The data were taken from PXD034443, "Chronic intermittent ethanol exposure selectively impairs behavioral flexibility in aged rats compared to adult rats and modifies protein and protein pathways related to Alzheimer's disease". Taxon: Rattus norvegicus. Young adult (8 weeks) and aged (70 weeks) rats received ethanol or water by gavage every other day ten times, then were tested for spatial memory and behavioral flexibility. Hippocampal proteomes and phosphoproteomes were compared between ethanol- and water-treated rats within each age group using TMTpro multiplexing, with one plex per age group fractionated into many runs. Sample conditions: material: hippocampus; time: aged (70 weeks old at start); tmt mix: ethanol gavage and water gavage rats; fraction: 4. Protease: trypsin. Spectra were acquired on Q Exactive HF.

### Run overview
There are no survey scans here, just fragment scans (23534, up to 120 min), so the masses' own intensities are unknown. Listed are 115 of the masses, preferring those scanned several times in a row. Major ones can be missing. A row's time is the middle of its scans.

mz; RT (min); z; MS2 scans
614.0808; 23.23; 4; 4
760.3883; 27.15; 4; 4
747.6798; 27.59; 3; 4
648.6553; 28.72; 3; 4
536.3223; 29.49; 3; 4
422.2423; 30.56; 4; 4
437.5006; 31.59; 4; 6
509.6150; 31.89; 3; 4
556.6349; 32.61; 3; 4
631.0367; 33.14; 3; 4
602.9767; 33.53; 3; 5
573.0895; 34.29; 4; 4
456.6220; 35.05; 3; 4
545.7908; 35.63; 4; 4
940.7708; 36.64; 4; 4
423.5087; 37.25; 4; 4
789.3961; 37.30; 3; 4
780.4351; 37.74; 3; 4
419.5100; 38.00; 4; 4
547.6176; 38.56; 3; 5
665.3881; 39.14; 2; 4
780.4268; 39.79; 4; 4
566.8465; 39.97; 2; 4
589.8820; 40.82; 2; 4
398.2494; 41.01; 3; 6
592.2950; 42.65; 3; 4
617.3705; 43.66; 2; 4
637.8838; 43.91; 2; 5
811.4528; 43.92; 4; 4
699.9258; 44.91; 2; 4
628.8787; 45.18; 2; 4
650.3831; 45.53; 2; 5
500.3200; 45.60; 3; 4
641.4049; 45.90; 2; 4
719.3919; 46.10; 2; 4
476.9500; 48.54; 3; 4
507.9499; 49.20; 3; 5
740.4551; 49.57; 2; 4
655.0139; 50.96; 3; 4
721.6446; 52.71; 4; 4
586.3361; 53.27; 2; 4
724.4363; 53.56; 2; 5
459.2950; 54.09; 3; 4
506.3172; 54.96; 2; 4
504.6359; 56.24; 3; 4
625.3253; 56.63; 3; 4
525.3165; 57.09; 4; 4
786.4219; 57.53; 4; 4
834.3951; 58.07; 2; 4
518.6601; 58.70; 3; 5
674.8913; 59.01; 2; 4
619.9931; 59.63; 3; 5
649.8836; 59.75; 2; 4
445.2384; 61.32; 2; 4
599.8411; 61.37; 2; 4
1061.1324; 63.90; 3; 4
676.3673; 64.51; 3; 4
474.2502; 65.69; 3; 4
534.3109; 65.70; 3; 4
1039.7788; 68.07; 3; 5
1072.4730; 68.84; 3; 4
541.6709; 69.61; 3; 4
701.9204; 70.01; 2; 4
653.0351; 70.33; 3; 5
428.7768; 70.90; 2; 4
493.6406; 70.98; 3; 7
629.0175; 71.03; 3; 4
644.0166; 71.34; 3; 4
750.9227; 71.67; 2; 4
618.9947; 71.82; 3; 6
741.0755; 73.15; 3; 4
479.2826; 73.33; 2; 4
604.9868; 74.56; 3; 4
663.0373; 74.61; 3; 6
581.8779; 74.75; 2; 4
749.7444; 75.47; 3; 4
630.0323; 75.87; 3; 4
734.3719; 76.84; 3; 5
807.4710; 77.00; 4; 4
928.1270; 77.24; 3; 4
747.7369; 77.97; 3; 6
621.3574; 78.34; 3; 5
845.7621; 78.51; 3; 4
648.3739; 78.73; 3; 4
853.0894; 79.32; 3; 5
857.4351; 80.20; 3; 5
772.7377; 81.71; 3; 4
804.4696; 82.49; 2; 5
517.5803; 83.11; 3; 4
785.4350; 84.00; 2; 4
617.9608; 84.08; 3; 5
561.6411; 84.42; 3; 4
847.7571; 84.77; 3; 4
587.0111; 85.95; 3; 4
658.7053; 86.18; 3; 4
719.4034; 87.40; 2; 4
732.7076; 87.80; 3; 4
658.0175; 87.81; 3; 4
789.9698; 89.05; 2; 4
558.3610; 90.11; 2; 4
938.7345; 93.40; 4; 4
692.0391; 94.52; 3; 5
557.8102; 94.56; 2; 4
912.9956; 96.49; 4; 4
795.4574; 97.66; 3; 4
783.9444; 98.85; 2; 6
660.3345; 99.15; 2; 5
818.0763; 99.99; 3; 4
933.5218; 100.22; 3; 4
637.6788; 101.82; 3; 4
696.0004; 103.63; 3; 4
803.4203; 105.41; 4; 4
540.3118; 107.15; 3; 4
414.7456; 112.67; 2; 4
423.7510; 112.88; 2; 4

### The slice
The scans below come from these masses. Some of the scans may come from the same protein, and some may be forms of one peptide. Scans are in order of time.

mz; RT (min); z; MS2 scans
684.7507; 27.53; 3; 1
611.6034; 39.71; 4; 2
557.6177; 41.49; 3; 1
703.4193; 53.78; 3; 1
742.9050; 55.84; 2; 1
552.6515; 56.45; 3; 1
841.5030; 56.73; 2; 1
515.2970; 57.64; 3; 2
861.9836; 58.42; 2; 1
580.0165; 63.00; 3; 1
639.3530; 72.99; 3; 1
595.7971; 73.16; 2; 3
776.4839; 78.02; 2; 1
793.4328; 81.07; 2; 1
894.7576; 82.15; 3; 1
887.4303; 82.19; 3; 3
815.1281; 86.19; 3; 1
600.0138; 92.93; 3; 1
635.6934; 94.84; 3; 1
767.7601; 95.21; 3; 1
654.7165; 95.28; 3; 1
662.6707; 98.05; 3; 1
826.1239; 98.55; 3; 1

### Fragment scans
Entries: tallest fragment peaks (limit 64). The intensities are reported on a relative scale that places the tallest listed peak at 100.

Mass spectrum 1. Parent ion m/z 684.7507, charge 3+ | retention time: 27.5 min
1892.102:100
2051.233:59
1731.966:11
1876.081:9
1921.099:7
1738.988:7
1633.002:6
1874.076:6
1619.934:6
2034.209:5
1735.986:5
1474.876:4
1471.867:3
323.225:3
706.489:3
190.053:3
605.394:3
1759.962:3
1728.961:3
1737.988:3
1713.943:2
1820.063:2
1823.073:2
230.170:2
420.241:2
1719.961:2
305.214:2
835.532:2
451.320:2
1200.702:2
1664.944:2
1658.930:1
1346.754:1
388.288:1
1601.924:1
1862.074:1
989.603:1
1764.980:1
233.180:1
Fragment annotation:
451.32 → y1
706.49 → y3
835.53 → y4
1200.70 → y7
1633.00 → y8
420.24 → b1
989.60 → b3
1346.75 → b6
1601.92 → b8
305.21 → intact tag
Candidates:
* (tmtpro)-DK(tmtpro)HVEEVRK(tmtpro), 0.90
From: Stathmin (Stmn1, P13668)

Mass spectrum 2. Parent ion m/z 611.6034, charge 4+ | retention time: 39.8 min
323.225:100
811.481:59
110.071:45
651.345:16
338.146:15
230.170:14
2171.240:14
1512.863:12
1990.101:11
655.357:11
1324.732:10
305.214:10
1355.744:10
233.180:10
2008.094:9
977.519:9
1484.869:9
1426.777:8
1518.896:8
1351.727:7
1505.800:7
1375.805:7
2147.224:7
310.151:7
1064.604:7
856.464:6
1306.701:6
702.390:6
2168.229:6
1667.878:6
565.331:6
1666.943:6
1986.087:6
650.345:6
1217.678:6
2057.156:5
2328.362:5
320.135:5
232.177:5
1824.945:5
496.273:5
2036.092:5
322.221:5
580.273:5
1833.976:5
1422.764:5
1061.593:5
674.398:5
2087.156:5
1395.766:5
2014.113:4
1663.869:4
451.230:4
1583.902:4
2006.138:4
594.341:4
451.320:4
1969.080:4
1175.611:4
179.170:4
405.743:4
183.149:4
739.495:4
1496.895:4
Fragment annotation: nothing assigned
Candidates: unidentified

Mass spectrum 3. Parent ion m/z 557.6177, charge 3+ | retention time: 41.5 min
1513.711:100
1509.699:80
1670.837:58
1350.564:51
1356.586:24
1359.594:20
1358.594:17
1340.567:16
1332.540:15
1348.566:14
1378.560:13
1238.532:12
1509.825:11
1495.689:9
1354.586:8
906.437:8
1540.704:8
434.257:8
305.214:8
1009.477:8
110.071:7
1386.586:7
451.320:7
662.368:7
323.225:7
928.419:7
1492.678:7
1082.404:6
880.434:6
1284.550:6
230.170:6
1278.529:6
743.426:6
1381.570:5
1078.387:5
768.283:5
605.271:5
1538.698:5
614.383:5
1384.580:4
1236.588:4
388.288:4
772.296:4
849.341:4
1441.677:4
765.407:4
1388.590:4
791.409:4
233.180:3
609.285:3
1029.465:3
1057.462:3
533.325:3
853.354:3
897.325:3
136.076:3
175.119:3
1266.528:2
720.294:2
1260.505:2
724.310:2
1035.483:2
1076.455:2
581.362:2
Fragment annotation:
451.32 → y1
614.38 → y2
743.43 → y3
880.43 → y4
1009.48 → y5
434.26 → b1
533.33 → b2
662.37 → b3
791.41 → b4
928.42 → b5
1057.46 → b6
1029.47 → a6
1670.84 → precursor
136.08 → imm. Y
305.21 → intact tag
Candidates:
* (tmtpro)-EVEEDEYK(tmtpro) plus a sodium ion in place of a proton (+21.982 Da), site not determined, 0.40
From: Endoplasmin (Hsp90b1, Q66HD0), if the peptide is right

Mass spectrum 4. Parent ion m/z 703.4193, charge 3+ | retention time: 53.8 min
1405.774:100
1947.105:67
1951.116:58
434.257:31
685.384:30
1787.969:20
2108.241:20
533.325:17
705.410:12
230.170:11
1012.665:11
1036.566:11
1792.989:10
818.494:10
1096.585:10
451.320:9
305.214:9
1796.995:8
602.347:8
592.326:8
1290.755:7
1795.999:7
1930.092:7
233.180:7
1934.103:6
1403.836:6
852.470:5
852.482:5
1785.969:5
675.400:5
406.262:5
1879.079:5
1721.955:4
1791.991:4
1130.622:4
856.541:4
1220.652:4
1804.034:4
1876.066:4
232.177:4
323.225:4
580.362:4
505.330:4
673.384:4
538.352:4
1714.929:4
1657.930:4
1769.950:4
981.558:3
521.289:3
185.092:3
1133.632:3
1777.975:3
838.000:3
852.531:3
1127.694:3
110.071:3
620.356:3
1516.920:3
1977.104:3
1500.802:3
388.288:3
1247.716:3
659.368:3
Fragment annotation:
451.32 → y1
580.36 → y2
1012.67 → y3
1127.69 → y4
1290.76 → y5
1403.84 → y6
1516.92 → y7
838.00 → y9++
434.26 → b1
521.29 → b2
592.33 → b3
705.41 → b4
818.49 → b5
981.56 → b6
1096.59 → b7
1657.93 → b9
406.26 → a1
2108.24 → precursor
305.21 → intact tag
Candidates:
* (tmtpro)-ESALLYDK(tmtpro)EK(tmtpro), 0.99
From: Endoplasmic reticulum aminopeptidase 1 (Erap1, Q9JJ22)

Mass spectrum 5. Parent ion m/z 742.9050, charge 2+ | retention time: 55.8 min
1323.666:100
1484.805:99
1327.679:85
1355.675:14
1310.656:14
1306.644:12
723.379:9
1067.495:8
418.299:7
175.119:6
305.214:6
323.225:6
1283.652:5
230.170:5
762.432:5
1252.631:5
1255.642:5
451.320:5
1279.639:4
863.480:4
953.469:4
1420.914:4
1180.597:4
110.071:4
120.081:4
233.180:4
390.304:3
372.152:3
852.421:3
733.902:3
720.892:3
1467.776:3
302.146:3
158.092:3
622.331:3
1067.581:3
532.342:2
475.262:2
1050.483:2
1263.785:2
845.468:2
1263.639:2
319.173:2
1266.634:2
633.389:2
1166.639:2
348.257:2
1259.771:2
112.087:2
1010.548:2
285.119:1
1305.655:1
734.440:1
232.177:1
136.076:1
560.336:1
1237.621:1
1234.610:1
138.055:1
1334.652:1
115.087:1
Fragment annotation:
175.12 → y1
319.17 → y3
475.26 → y5
622.33 → y6
723.38 → y7
852.42 → y8
953.47 → y9
418.30 → b1
532.34 → b2
633.39 → b3
762.43 → b4
863.48 → b5
1010.55 → b6
1166.64 → b8
158.09 → y1-NH3
302.15 → y3-NH3
1050.48 → y10-NH3
845.47 → b5-H2O
390.30 → a1
734.44 → a4
733.90 → precursor-H2O++
1484.81 → precursor
112.09 → imm. R-NH3
120.08 → imm. F
305.21 → intact tag
Candidates:
* (tmtpro)-LNTETFGVSGR, 0.99
From: LSM family member 14B (Lsm14b, A0A0G2JZY0)

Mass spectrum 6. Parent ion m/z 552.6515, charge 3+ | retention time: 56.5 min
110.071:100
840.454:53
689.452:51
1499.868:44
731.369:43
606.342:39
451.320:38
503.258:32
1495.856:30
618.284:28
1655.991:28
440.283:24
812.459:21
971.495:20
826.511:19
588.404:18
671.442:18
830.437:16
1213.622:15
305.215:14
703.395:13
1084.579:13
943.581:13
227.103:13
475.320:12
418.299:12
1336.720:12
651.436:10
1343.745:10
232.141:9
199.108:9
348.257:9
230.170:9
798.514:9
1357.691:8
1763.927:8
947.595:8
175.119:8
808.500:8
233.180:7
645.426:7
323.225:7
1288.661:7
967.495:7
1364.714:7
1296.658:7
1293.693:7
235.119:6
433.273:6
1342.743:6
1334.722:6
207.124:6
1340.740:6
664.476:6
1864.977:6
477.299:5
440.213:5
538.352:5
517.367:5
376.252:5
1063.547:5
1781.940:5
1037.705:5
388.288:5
Fragment annotation:
175.12 → y1
232.14 → y2
503.26 → y5
618.28 → y6
731.37 → y7
830.44 → y8
967.50 → y9
418.30 → b1
475.32 → b2
588.40 → b3
689.45 → b4
826.51 → b5
671.44 → b4-H2O
808.50 → b5-H2O
798.51 → a5
110.07 → imm. H
305.22 → intact tag
Candidates:
* (tmtpro)-LGITHVLN(deam)AAEGR, 0.99
From: Dual specificity protein phosphatase (Dusp3, A0ABK0LDS2)

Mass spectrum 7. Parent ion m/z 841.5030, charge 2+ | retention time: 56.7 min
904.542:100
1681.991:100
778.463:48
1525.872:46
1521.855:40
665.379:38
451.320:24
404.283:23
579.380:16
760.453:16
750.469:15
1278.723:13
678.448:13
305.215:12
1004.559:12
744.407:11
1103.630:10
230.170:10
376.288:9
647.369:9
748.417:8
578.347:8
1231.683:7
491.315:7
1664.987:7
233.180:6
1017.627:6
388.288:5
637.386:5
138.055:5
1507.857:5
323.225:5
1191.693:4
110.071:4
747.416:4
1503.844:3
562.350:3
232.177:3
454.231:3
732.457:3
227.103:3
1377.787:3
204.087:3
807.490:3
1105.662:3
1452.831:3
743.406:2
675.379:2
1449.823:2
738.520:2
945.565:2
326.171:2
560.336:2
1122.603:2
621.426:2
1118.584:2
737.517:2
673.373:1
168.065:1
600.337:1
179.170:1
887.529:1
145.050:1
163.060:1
Fragment annotation:
451.32 → y1
579.38 → y2
678.45 → y3
807.49 → y4
904.54 → y5
1017.63 → y6
1191.69 → y8
1278.72 → y9
404.28 → b1
491.32 → b2
578.35 → b3
665.38 → b4
778.46 → b5
1004.56 → b7
1103.63 → b8
1231.68 → b9
562.35 → y2-NH3
560.34 → b3-H2O
647.37 → b4-H2O
760.45 → b5-H2O
376.29 → a1
637.39 → a4
750.47 → a5
1681.99 → precursor
227.10 → internal PE
326.17 → internal PEV
454.23 → internal PEVQ
305.22 → intact tag
Candidates:
* (tmtpro)-VSSSIPEVQK(tmtpro), 0.99
From: Inverted formin 2 (Inf2, A0ABK0LVR6)

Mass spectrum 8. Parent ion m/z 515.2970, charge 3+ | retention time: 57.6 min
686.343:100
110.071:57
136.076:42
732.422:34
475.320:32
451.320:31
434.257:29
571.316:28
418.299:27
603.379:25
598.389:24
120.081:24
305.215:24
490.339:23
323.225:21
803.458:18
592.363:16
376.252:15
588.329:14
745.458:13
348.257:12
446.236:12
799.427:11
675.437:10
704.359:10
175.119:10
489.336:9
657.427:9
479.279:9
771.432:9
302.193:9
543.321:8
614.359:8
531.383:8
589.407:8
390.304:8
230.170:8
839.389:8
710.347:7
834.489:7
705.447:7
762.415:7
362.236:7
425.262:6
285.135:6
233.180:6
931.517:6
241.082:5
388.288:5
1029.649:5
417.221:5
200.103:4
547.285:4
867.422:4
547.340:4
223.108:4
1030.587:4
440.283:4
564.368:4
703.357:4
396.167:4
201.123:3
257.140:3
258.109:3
Fragment annotation:
451.32 → y1
598.39 → y2
745.46 → y3
434.26 → b1
571.32 → b2
686.34 → b3
799.43 → b4
547.29 → b6++
543.32 → a2
771.43 → a4
110.07 → imm. H
120.08 → imm. F
305.22 → intact tag
Candidates:
* (tmtpro)-EHDLFFK(tmtpro), 0.99
From: Phospholipid-transporting ATPase (Atp11b, A0A8I6ATU1)

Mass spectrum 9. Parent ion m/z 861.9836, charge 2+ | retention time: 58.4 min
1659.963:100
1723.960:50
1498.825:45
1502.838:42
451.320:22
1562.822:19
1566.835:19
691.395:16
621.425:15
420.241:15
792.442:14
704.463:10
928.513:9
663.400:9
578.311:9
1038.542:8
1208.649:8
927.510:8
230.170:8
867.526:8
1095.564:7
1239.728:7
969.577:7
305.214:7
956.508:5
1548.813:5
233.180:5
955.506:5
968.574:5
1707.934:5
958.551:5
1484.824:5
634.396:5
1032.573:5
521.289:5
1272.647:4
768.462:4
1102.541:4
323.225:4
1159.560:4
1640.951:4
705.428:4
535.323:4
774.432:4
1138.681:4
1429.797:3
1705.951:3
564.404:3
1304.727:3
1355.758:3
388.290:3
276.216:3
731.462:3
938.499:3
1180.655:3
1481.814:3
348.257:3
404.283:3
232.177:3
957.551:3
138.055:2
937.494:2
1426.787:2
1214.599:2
Fragment annotation:
451.32 → y1
564.40 → y2
621.43 → y3
768.46 → y4
1032.57 → y6
420.24 → b1
521.29 → b2
578.31 → b3
691.40 → b4
792.44 → b5
955.51 → b6
1102.54 → b7
1159.56 → b8
1272.65 → b9
704.46 → y4-CH4SO
867.53 → y5-CH4SO
968.57 → y6-CH4SO
1138.68 → y8-CH4SO
1239.73 → y9-CH4SO
774.43 → b5-H2O
937.49 → b6-H2O
1038.54 → b7-CH4SO
1095.56 → b8-CH4SO
1208.65 → b9-CH4SO
663.40 → a4
927.51 → a6
305.21 → intact tag
928.51 → a6 13C
956.51 → b6 13C
Candidates:
* (tmtpro)-DTGITYM(ox)GIK(tmtpro), 0.99
From: Dual specificity protein phosphatase (Dusp3, A0ABK0LDS2)

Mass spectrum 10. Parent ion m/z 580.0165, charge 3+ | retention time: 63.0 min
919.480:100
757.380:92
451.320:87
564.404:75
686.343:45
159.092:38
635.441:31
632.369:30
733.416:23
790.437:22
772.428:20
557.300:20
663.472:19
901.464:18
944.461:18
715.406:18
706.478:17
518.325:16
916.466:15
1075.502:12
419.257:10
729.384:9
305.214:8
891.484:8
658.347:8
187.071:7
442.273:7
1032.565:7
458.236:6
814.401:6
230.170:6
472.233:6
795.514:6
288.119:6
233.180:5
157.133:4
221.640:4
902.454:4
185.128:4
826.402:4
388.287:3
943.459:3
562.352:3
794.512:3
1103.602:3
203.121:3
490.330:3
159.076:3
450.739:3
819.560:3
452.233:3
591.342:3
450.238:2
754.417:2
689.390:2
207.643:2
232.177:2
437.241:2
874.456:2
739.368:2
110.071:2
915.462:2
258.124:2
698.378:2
Fragment annotation:
451.32 → y1
564.40 → y2
635.44 → y3
706.48 → y4
819.56 → y5
419.26 → b1
518.33 → b2
632.37 → b3
733.42 → b4
790.44 → b5
919.48 → b6
1032.57 → b7
1103.60 → b8
715.41 → b4-H2O
772.43 → b5-H2O
901.46 → b6-H2O
902.45 → b6-NH3
490.33 → a2
891.48 → a6
157.13 → internal LA-CO
159.08 → internal TG
185.13 → internal LA
187.07 → internal GE
288.12 → internal TGE
305.21 → intact tag
Candidates:
* (tmtpro)-NVNTGELAAIK(tmtpro), 0.99
From: Mitogen-activated protein kinase kinase kinase kinase 3 (Map4k3, Q924I2)
Probable co-eluting peptide: (tmtpro)-HDEAWMVLK(tmtpro) (3+), giving b2 557.30, y3 663.47, b3 686.34, b4 757.38, y4 794.51, b5 943.46

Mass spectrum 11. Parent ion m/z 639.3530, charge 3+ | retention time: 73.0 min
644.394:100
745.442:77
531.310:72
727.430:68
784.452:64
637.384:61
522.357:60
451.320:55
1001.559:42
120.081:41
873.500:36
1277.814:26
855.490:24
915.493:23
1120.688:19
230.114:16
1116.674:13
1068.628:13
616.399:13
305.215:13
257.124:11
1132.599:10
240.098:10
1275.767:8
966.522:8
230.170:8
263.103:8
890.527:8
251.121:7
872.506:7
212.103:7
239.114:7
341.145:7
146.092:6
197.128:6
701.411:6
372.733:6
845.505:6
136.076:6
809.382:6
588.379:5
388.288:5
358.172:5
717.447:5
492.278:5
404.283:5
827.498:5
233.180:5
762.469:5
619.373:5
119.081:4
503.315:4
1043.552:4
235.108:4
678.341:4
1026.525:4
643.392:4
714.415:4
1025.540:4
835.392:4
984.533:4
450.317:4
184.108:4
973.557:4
Fragment annotation:
451.32 → y1
522.36 → y2
637.38 → y3
784.45 → y4
915.49 → y5
1043.55 → y6
531.31 → b2
644.39 → b3
745.44 → b4
873.50 → b5
1001.56 → b6
1132.60 → b7
619.37 → y3-H2O
1025.54 → y6-H2O
1026.53 → y6-NH3
727.43 → b4-H2O
855.49 → b5-H2O
984.53 → b6-NH3
503.32 → a2
616.40 → a3
717.45 → a4
845.51 → a5
973.56 → a6
212.10 → internal TQ-H2O
230.11 → internal TQ
235.11 → internal FD-CO
257.12 → internal QQ
263.10 → internal FD
358.17 → internal TQQ
120.08 → imm. F
305.22 → intact tag
Candidates:
* (tmtpro)-PELTQQMFDAK(tmtpro), 0.99
From: Tubulin beta-4B chain (Tubb4b, Q6P9T8) (or a close relative)

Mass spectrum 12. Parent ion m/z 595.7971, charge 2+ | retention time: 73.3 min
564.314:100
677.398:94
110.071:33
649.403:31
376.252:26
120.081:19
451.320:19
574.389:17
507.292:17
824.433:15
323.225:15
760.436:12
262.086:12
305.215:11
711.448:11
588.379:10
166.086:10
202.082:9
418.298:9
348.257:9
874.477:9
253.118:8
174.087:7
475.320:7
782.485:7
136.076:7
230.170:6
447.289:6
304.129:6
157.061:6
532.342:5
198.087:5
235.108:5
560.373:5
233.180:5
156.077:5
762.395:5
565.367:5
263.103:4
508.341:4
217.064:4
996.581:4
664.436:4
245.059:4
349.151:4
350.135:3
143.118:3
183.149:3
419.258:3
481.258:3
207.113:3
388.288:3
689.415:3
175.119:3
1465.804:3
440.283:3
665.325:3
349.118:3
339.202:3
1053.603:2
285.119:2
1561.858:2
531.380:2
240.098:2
Fragment annotation:
166.09 → y1
253.12 → y2
376.25 → b1
507.29 → b2
564.31 → b3
677.40 → b4
824.43 → b5
235.11 → y2-H2O
349.15 → y3-H2O
350.14 → y3-NH3
760.44 → b5-CH4SO
874.48 → b6-CH4SO
348.26 → a1
649.40 → a4
174.09 → internal NS-CO
202.08 → internal NS
262.09 → internal M(ox)N
349.12 → internal M(ox)NS
120.08 → imm. F
305.22 → intact tag
Candidates:
* (tmtpro)-AMGIM(ox)NSF, 0.99
From: Core Histone H2A/H2B/H3 domain-containing protein (A0ABK0LRD2)

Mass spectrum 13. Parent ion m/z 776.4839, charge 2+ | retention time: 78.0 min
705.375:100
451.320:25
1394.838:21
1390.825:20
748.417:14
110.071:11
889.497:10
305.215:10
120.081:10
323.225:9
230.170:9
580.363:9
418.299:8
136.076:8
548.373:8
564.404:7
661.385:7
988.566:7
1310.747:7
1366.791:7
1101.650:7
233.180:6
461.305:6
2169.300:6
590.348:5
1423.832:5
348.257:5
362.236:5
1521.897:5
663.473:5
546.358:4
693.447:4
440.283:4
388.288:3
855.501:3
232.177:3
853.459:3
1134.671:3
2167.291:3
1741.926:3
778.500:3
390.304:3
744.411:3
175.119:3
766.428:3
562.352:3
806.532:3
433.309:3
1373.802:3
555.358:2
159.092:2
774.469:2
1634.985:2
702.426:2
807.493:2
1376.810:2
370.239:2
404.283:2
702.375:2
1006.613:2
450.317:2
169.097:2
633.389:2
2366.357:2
Fragment annotation:
451.32 → y1
564.40 → y2
663.47 → y3
778.50 → y4
1006.61 → y6
1134.67 → y7
418.30 → b1
546.36 → b2
661.39 → b3
774.47 → b4
889.50 → b5
988.57 → b6
1101.65 → b7
433.31 → y1-H2O
390.30 → a1
633.39 → a3
305.22 → intact tag
Candidates:
* (tmtpro)-LQDLDVIK(tmtpro), 0.99
From: E3 ubiquitin-protein ligase HERC2 (Herc2, A0A0G2JUC9)

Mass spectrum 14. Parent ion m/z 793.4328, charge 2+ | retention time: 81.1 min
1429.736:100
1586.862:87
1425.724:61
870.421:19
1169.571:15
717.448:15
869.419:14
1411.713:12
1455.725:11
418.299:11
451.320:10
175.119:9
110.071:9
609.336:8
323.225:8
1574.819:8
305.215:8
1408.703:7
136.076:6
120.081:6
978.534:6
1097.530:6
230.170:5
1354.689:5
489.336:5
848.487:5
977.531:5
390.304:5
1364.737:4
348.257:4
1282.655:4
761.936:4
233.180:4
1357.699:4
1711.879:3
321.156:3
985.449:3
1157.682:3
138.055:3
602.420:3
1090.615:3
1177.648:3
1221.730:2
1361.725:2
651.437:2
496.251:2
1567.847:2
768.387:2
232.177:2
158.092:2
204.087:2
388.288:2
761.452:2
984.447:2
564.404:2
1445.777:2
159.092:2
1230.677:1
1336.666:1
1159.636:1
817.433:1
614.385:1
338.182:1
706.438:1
Fragment annotation:
175.12 → y1
338.18 → y2
496.25 → y4
609.34 → y5
869.42 → y7
984.45 → y8
1097.53 → y9
418.30 → b1
489.34 → b2
602.42 → b3
717.45 → b4
848.49 → b5
977.53 → b6
1090.62 → b7
1177.65 → b8
158.09 → y1-NH3
321.16 → y2-NH3
1159.64 → b8-H2O
1230.68 → b9-H2O
390.30 → a1
136.08 → imm. Y
305.22 → intact tag
Candidates:
* (tmtpro)-LALDMEISAYR, 0.99
From: Lamin-B1 (Lmnb1, P70615)

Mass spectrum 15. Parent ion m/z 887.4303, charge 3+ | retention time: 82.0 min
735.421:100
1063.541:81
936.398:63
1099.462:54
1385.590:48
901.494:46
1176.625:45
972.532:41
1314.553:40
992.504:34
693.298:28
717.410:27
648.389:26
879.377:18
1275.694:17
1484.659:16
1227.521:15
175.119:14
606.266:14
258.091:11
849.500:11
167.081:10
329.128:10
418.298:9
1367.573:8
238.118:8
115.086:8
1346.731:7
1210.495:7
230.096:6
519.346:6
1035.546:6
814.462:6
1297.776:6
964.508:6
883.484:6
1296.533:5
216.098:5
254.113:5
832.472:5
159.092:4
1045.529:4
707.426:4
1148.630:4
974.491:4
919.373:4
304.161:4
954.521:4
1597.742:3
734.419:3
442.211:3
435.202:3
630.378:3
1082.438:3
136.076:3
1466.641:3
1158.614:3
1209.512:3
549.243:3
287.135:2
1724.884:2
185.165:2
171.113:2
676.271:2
Fragment annotation:
175.12 → y1
304.16 → y2
435.20 → y3
549.24 → y4
606.27 → y5
693.30 → y6
879.38 → y7
936.40 → y8
1099.46 → y9
1227.52 → y10
1314.55 → y11
1385.59 → y12
1484.66 → y13
1597.74 → y14
418.30 → b1
519.35 → b2
648.39 → b3
735.42 → b4
832.47 → b5
992.50 → b6
1063.54 → b7
1176.63 → b8
1275.69 → b9
1346.73 → b10
1724.88 → b13
287.14 → y2-NH3
676.27 → y6-NH3
919.37 → y8-NH3
1082.44 → y9-NH3
1209.51 → y10-H2O
1210.50 → y10-NH3
1296.53 → y11-H2O
1367.57 → y12-H2O
1466.64 → y13-H2O
630.38 → b3-H2O
717.41 → b4-H2O
814.46 → b5-H2O
974.49 → b6-H2O
1045.53 → b7-H2O
1158.61 → b8-H2O
707.43 → a4
964.51 → a6
1035.55 → a7
1148.63 → a8
171.11 → internal VA
216.10 → internal SQ
230.10 → internal PC(cam)-CO
258.09 → internal PC(cam)
329.13 → internal PC(cam)A
442.21 → internal PC(cam)AL
136.08 → imm. Y
159.09 → imm. W
Candidates:
* (tmtpro)-LTESPC(cam)ALVASQYGWSGNMER, 0.99
From: Endoplasmin (Hsp90b1, Q66HD0)

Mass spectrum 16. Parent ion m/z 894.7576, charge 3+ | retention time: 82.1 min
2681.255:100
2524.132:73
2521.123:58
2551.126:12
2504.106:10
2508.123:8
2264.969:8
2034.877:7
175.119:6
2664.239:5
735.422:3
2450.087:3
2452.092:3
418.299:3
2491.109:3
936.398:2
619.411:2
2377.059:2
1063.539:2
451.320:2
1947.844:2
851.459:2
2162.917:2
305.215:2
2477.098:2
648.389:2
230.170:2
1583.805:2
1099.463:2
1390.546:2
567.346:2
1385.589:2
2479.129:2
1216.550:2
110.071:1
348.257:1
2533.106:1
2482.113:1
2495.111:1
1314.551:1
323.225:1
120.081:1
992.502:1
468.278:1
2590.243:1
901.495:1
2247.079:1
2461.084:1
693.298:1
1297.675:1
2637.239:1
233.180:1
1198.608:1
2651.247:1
Fragment annotation: nothing assigned
Candidates: unassigned

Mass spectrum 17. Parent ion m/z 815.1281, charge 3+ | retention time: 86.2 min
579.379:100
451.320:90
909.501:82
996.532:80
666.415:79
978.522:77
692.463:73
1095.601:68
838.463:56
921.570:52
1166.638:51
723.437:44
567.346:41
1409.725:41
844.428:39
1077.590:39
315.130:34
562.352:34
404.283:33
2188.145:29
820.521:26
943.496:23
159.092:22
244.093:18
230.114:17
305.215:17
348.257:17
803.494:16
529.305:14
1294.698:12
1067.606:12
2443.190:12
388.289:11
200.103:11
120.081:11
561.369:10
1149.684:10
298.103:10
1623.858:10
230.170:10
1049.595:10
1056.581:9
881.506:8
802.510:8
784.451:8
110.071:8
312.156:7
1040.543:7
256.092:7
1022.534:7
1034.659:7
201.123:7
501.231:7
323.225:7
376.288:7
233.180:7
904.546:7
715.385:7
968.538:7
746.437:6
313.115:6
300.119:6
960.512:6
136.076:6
Fragment annotation:
451.32 → y1
579.38 → y2
692.46 → y3
820.52 → y4
921.57 → y5
1034.66 → y6
1149.68 → y7
404.28 → b1
567.35 → b2
666.42 → b3
723.44 → b4
838.46 → b5
909.50 → b6
996.53 → b7
1095.60 → b8
1166.64 → b9
1294.70 → b10
1409.73 → b11
1623.86 → b13
561.37 → y2-H2O
562.35 → y2-NH3
802.51 → y4-H2O
803.49 → y4-NH3
904.55 → y5-NH3
978.52 → b7-H2O
1077.59 → b8-H2O
376.29 → a1
881.51 → a6
968.54 → a7
1067.61 → a8
200.10 → internal AQ
230.11 → internal TQ
244.09 → internal QD
315.13 → internal AQD
136.08 → imm. Y
305.22 → intact tag
Candidates:
* (tmtpro)-VYVGN(deam)ASVAQDITQLQK(tmtpro), 0.99
From: Dual specificity protein phosphatase (Dusp3, A0ABK0LDS2)

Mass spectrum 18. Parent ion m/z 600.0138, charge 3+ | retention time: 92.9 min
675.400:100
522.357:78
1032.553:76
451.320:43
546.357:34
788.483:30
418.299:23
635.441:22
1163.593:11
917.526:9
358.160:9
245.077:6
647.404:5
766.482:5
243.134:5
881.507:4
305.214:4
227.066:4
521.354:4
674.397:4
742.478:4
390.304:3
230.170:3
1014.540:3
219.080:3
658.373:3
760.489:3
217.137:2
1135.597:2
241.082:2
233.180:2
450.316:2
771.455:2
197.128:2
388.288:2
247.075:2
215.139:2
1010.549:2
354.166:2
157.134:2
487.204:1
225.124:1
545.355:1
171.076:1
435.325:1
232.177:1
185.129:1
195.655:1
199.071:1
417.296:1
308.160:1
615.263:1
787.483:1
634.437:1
Fragment annotation:
451.32 → y1
522.36 → y2
635.44 → y3
766.48 → y4
881.51 → y5
1010.55 → y6
418.30 → b1
546.36 → b2
675.40 → b3
788.48 → b4
917.53 → b5
1032.55 → b6
1163.59 → b7
658.37 → b3-NH3
771.46 → b4-NH3
1014.54 → b6-H2O
390.30 → a1
647.40 → a3
760.49 → a4
1135.60 → a7
157.13 → internal LA-CO
185.13 → internal LA
215.14 → internal EL-CO
219.08 → internal DM-CO
225.12 → internal EL-H2O
227.07 → internal ED-H2O
243.13 → internal EL
245.08 → internal ED
247.08 → internal DM
358.16 → internal LED
487.20 → internal ELED
305.21 → intact tag
Candidates:
* (tmtpro)-IQELEDMLAK(tmtpro), 0.99
From: Lamin-B1 (Lmnb1, P70615)

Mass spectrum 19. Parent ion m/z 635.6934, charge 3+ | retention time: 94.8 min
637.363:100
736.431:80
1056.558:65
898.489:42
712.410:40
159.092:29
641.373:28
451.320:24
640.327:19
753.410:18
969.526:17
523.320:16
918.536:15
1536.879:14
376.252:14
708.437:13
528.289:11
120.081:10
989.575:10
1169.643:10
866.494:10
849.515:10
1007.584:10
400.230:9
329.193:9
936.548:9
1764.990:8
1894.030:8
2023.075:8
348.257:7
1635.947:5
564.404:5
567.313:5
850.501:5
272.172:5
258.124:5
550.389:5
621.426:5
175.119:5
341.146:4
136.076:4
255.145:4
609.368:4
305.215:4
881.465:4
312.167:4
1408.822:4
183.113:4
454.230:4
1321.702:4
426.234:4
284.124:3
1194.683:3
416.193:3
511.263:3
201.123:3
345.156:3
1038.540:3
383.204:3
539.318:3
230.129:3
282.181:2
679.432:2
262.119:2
Fragment annotation:
175.12 → y1
272.17 → y2
329.19 → y3
400.23 → y4
528.29 → y5
641.37 → y6
712.41 → y7
898.49 → y8
969.53 → y9
1056.56 → y10
1169.64 → y11
376.25 → b1
523.32 → b2
637.36 → b3
736.43 → b4
849.52 → b5
936.55 → b6
1007.58 → b7
255.15 → y2-NH3
312.17 → y3-NH3
383.20 → y4-NH3
511.26 → y5-NH3
881.47 → y8-NH3
1038.54 → y10-H2O
918.54 → b6-H2O
989.58 → b7-H2O
348.26 → a1
609.37 → a3
708.44 → a4
183.11 → internal IS-H2O
201.12 → internal IS
230.13 → internal AW-CO
258.12 → internal AW
262.12 → internal FN
345.16 → internal SAW
416.19 → internal SAWA
120.08 → imm. F
159.09 → imm. W
305.22 → intact tag
Candidates:
* (tmtpro)-AFNVISAWALQAGPR, 0.99
From: Metalloreductase STEAP3 (Steap3, Q5RKL5)

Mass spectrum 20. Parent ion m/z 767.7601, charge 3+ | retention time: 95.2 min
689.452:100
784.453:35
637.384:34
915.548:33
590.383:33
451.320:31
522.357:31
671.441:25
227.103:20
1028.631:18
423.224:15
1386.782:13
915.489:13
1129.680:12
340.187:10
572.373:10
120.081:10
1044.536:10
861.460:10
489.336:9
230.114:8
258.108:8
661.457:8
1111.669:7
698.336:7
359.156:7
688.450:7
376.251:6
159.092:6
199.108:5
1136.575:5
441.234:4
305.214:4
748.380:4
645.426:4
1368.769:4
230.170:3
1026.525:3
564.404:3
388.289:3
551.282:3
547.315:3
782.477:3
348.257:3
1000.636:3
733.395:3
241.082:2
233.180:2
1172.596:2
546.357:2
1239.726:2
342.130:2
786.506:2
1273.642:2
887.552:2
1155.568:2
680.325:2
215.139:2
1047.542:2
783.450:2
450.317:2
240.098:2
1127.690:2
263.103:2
Compared with scan 11, this peptide measures about 385.22 Da heavier. Shared peaks include scan 11's y1, y2, y3, y4 and y5. Shifted by that mass: that scan's b6 to 1386.78 (b10 here).
Fragment annotation:
451.32 → y1
522.36 → y2
637.38 → y3
784.45 → y4
915.49 → y5
1044.54 → y6
1172.60 → y7
1273.64 → y8
376.25 → b1
489.34 → b2
590.38 → b3
689.45 → b4
786.51 → b5
915.55 → b6
1028.63 → b7
1129.68 → b8
1386.78 → b10
1026.53 → y6-H2O
1155.57 → y7-NH3
572.37 → b3-H2O
671.44 → b4-H2O
1111.67 → b8-H2O
1239.73 → b9-H2O
1368.77 → b10-H2O
348.26 → a1
661.46 → a4
887.55 → a6
1000.64 → a7
199.11 → internal PE-CO
215.14 → internal LT
227.10 → internal PE
230.11 → internal TQ
258.11 → internal QQ(deam)
263.10 → internal FD
340.19 → internal PEL
359.16 → internal TQQ(deam)
441.23 → internal PELT
698.34 → internal PELTQQ(deam)
120.08 → imm. F
305.21 → intact tag
Candidates:
* (tmtpro)-ALTVPELTQQ(deam)MFDAK(tmtpro), 0.99
From: Tubulin beta-4B chain (Tubb4b, Q6P9T8) (or a close relative)

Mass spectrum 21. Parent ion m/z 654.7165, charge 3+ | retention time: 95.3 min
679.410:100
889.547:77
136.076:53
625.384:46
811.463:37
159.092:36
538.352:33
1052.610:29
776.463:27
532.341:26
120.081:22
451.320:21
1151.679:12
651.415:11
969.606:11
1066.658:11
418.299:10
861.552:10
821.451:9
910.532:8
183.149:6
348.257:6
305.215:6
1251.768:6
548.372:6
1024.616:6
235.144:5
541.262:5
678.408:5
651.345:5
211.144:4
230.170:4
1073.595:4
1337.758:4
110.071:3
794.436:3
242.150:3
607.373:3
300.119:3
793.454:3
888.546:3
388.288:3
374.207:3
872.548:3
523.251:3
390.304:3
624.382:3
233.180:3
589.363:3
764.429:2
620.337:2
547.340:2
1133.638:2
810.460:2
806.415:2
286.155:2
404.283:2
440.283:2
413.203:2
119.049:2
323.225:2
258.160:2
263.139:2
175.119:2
Fragment annotation:
451.32 → y1
538.35 → y2
625.38 → y3
811.46 → y4
910.53 → y5
1073.60 → y6
418.30 → b1
532.34 → b2
679.41 → b3
776.46 → b4
889.55 → b5
1052.61 → b6
1151.68 → b7
1337.76 → b8
607.37 → y3-H2O
793.45 → y4-H2O
794.44 → y4-NH3
390.30 → a1
651.42 → a3
861.55 → a5
1024.62 → a6
183.15 → internal PI-CO
211.14 → internal PI
235.14 → internal YV-CO
258.16 → internal VW-CO
263.14 → internal YV
286.16 → internal VW
374.21 → internal PIY
120.08 → imm. F
136.08 → imm. Y
159.09 → imm. W
305.22 → intact tag
Candidates:
* (tmtpro)-INFPIYVWSSK(tmtpro), 0.99
From: Endoplasmin (Hsp90b1, Q66HD0)

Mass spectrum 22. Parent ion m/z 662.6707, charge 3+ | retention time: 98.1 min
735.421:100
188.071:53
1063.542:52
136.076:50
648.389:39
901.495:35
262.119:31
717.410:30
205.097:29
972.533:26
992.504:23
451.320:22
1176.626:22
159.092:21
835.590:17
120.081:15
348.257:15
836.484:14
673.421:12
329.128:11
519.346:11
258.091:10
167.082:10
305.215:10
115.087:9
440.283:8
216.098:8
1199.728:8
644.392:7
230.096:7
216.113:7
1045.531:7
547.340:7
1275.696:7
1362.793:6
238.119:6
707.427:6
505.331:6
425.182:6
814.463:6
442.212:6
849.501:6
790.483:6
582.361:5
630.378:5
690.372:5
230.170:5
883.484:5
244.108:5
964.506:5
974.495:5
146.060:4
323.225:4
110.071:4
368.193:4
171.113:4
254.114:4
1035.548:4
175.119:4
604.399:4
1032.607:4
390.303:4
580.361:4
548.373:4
Relative to scan 15, the neutral mass is about 674.28 Da lighter. Shared peaks include that scan's b2, b3, b4, b6, b7, b8 and b9. Shifted by that mass: that scan's y7 to 205.10 (y1 here), y8 to 262.12 (y2 here), y9 to 425.18 (y3 here).
Fragment annotation:
205.10 → y1
262.12 → y2
425.18 → y3
519.35 → b2
648.39 → b3
735.42 → b4
992.50 → b6
1063.54 → b7
1176.63 → b8
1275.70 → b9
244.11 → y2-H2O
630.38 → b3-H2O
717.41 → b4-H2O
814.46 → b5-H2O
974.50 → b6-H2O
1045.53 → b7-H2O
390.30 → a1
707.43 → a4
964.51 → a6
1035.55 → a7
171.11 → internal VA
216.10 → internal SQ
230.10 → internal PC(cam)-CO
258.09 → internal PC(cam)
329.13 → internal PC(cam)A
442.21 → internal PC(cam)AL
136.08 → imm. Y
159.09 → imm. W
305.22 → intact tag
Candidates:
* (tmtpro)-LTESPC(cam)ALVASQYGW, 0.99
From: Endoplasmin (Hsp90b1, Q66HD0)

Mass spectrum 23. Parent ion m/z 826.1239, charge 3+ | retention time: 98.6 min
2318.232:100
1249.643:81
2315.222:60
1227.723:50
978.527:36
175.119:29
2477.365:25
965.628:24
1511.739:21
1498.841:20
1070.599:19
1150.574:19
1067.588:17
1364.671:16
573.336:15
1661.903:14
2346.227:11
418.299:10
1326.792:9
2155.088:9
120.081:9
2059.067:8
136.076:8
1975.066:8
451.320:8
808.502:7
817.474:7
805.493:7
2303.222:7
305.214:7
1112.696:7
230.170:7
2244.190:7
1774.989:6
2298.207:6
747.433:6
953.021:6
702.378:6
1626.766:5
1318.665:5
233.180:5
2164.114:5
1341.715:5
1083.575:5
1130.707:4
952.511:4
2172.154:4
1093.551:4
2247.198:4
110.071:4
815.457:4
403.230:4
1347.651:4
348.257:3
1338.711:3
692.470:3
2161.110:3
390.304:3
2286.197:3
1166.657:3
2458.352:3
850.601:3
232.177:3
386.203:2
Fragment annotation:
175.12 → y1
403.23 → y3
573.34 → y5
702.38 → y6
815.46 → y7
978.53 → y8
1093.55 → y9
1150.57 → y10
1249.64 → y11
1364.67 → y12
1511.74 → y13
1626.77 → y14
2059.07 → y15
418.30 → b1
850.60 → b2
965.63 → b3
1112.70 → b4
1227.72 → b5
1326.79 → b6
1498.84 → b8
1661.90 → b9
1774.99 → b10
952.51 → b11++
1975.07 → b12
386.20 → y3-NH3
1347.65 → y12-NH3
390.30 → a1
120.08 → imm. F
136.08 → imm. Y
305.21 → intact tag
Candidates:
* (tmtpro)-LK(tmtpro)DFN(deam)VGDYIEAVLDR, 0.99
From: Glycogen phosphorylase, brain form (Pygb, P53534)

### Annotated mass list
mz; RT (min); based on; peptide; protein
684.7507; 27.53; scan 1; (tmtpro)-DK(tmtpro)HVEEVRK(tmtpro); Stmn1
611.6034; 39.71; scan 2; no label; -
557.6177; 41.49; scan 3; (tmtpro)-EVEEDEYK(tmtpro), carrying a sodium ion in place of a proton (+21.982 Da) at an undetermined site (only a guess); Hsp90b1, if the peptide is right
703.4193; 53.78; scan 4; (tmtpro)-ESALLYDK(tmtpro)EK(tmtpro); Erap1
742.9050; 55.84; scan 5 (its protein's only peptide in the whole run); (tmtpro)-LNTETFGVSGR; Lsm14b (rests on one peptide)
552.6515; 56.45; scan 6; (tmtpro)-LGITHVLN(deam)AAEGR; Dusp3
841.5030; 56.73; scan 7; (tmtpro)-VSSSIPEVQK(tmtpro); Inf2
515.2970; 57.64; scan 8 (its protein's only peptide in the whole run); (tmtpro)-EHDLFFK(tmtpro); Atp11b (rests on one peptide)
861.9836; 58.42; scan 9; (tmtpro)-DTGITYM(ox)GIK(tmtpro); Dusp3
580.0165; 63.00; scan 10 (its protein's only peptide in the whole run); (tmtpro)-NVNTGELAAIK(tmtpro); Map4k3 (rests on one peptide)
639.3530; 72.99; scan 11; (tmtpro)-PELTQQMFDAK(tmtpro); Tubb4b (or a close relative)
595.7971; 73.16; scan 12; (tmtpro)-AMGIM(ox)NSF; Core Histone H2A/H2B/H3 domain-containing protein (A0ABK0LRD2)
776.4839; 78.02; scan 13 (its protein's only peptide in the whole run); (tmtpro)-LQDLDVIK(tmtpro); Herc2 (rests on one peptide)
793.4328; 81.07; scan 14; (tmtpro)-LALDMEISAYR; Lmnb1
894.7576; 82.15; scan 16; no label; -
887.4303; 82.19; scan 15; (tmtpro)-LTESPC(cam)ALVASQYGWSGNMER; Hsp90b1
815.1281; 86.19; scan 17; (tmtpro)-VYVGN(deam)ASVAQDITQLQK(tmtpro); Dusp3
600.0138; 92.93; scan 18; (tmtpro)-IQELEDMLAK(tmtpro); Lmnb1
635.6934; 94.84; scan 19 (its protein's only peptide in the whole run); (tmtpro)-AFNVISAWALQAGPR; Steap3 (rests on one peptide)
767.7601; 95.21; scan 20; (tmtpro)-ALTVPELTQQ(deam)MFDAK(tmtpro); Tubb4b (or a close relative)
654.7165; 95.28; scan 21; (tmtpro)-INFPIYVWSSK(tmtpro); Hsp90b1
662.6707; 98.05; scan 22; (tmtpro)-LTESPC(cam)ALVASQYGW; Hsp90b1
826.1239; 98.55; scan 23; (tmtpro)-LK(tmtpro)DFN(deam)VGDYIEAVLDR; Pygb

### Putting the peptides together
- Scans 6, 9 and 17: 3 peptides of Dual specificity protein phosphatase (Dusp3, A0ABK0LDS2). These scans cover residues 63-92 and 106-115 of its 212 residues.
- Scans 11 and 20: 2 peptides of Tubulin beta-4B chain (Tubb4b, Q6P9T8). These scans cover residues 283-297 of its 445 residues. Each could also come from a close relative.
- Scans 14 and 18: 2 peptides of Lamin-B1 (Lmnb1, P70615). These scans cover residues 321-330 and 368-378 of its 587 residues.
- Scans 15, 21 and 22: 3 peptides of Endoplasmin (Hsp90b1, Q66HD0). These scans cover residues 275-285 and 640-660 of its 804 residues. Scan 3 may belong here too.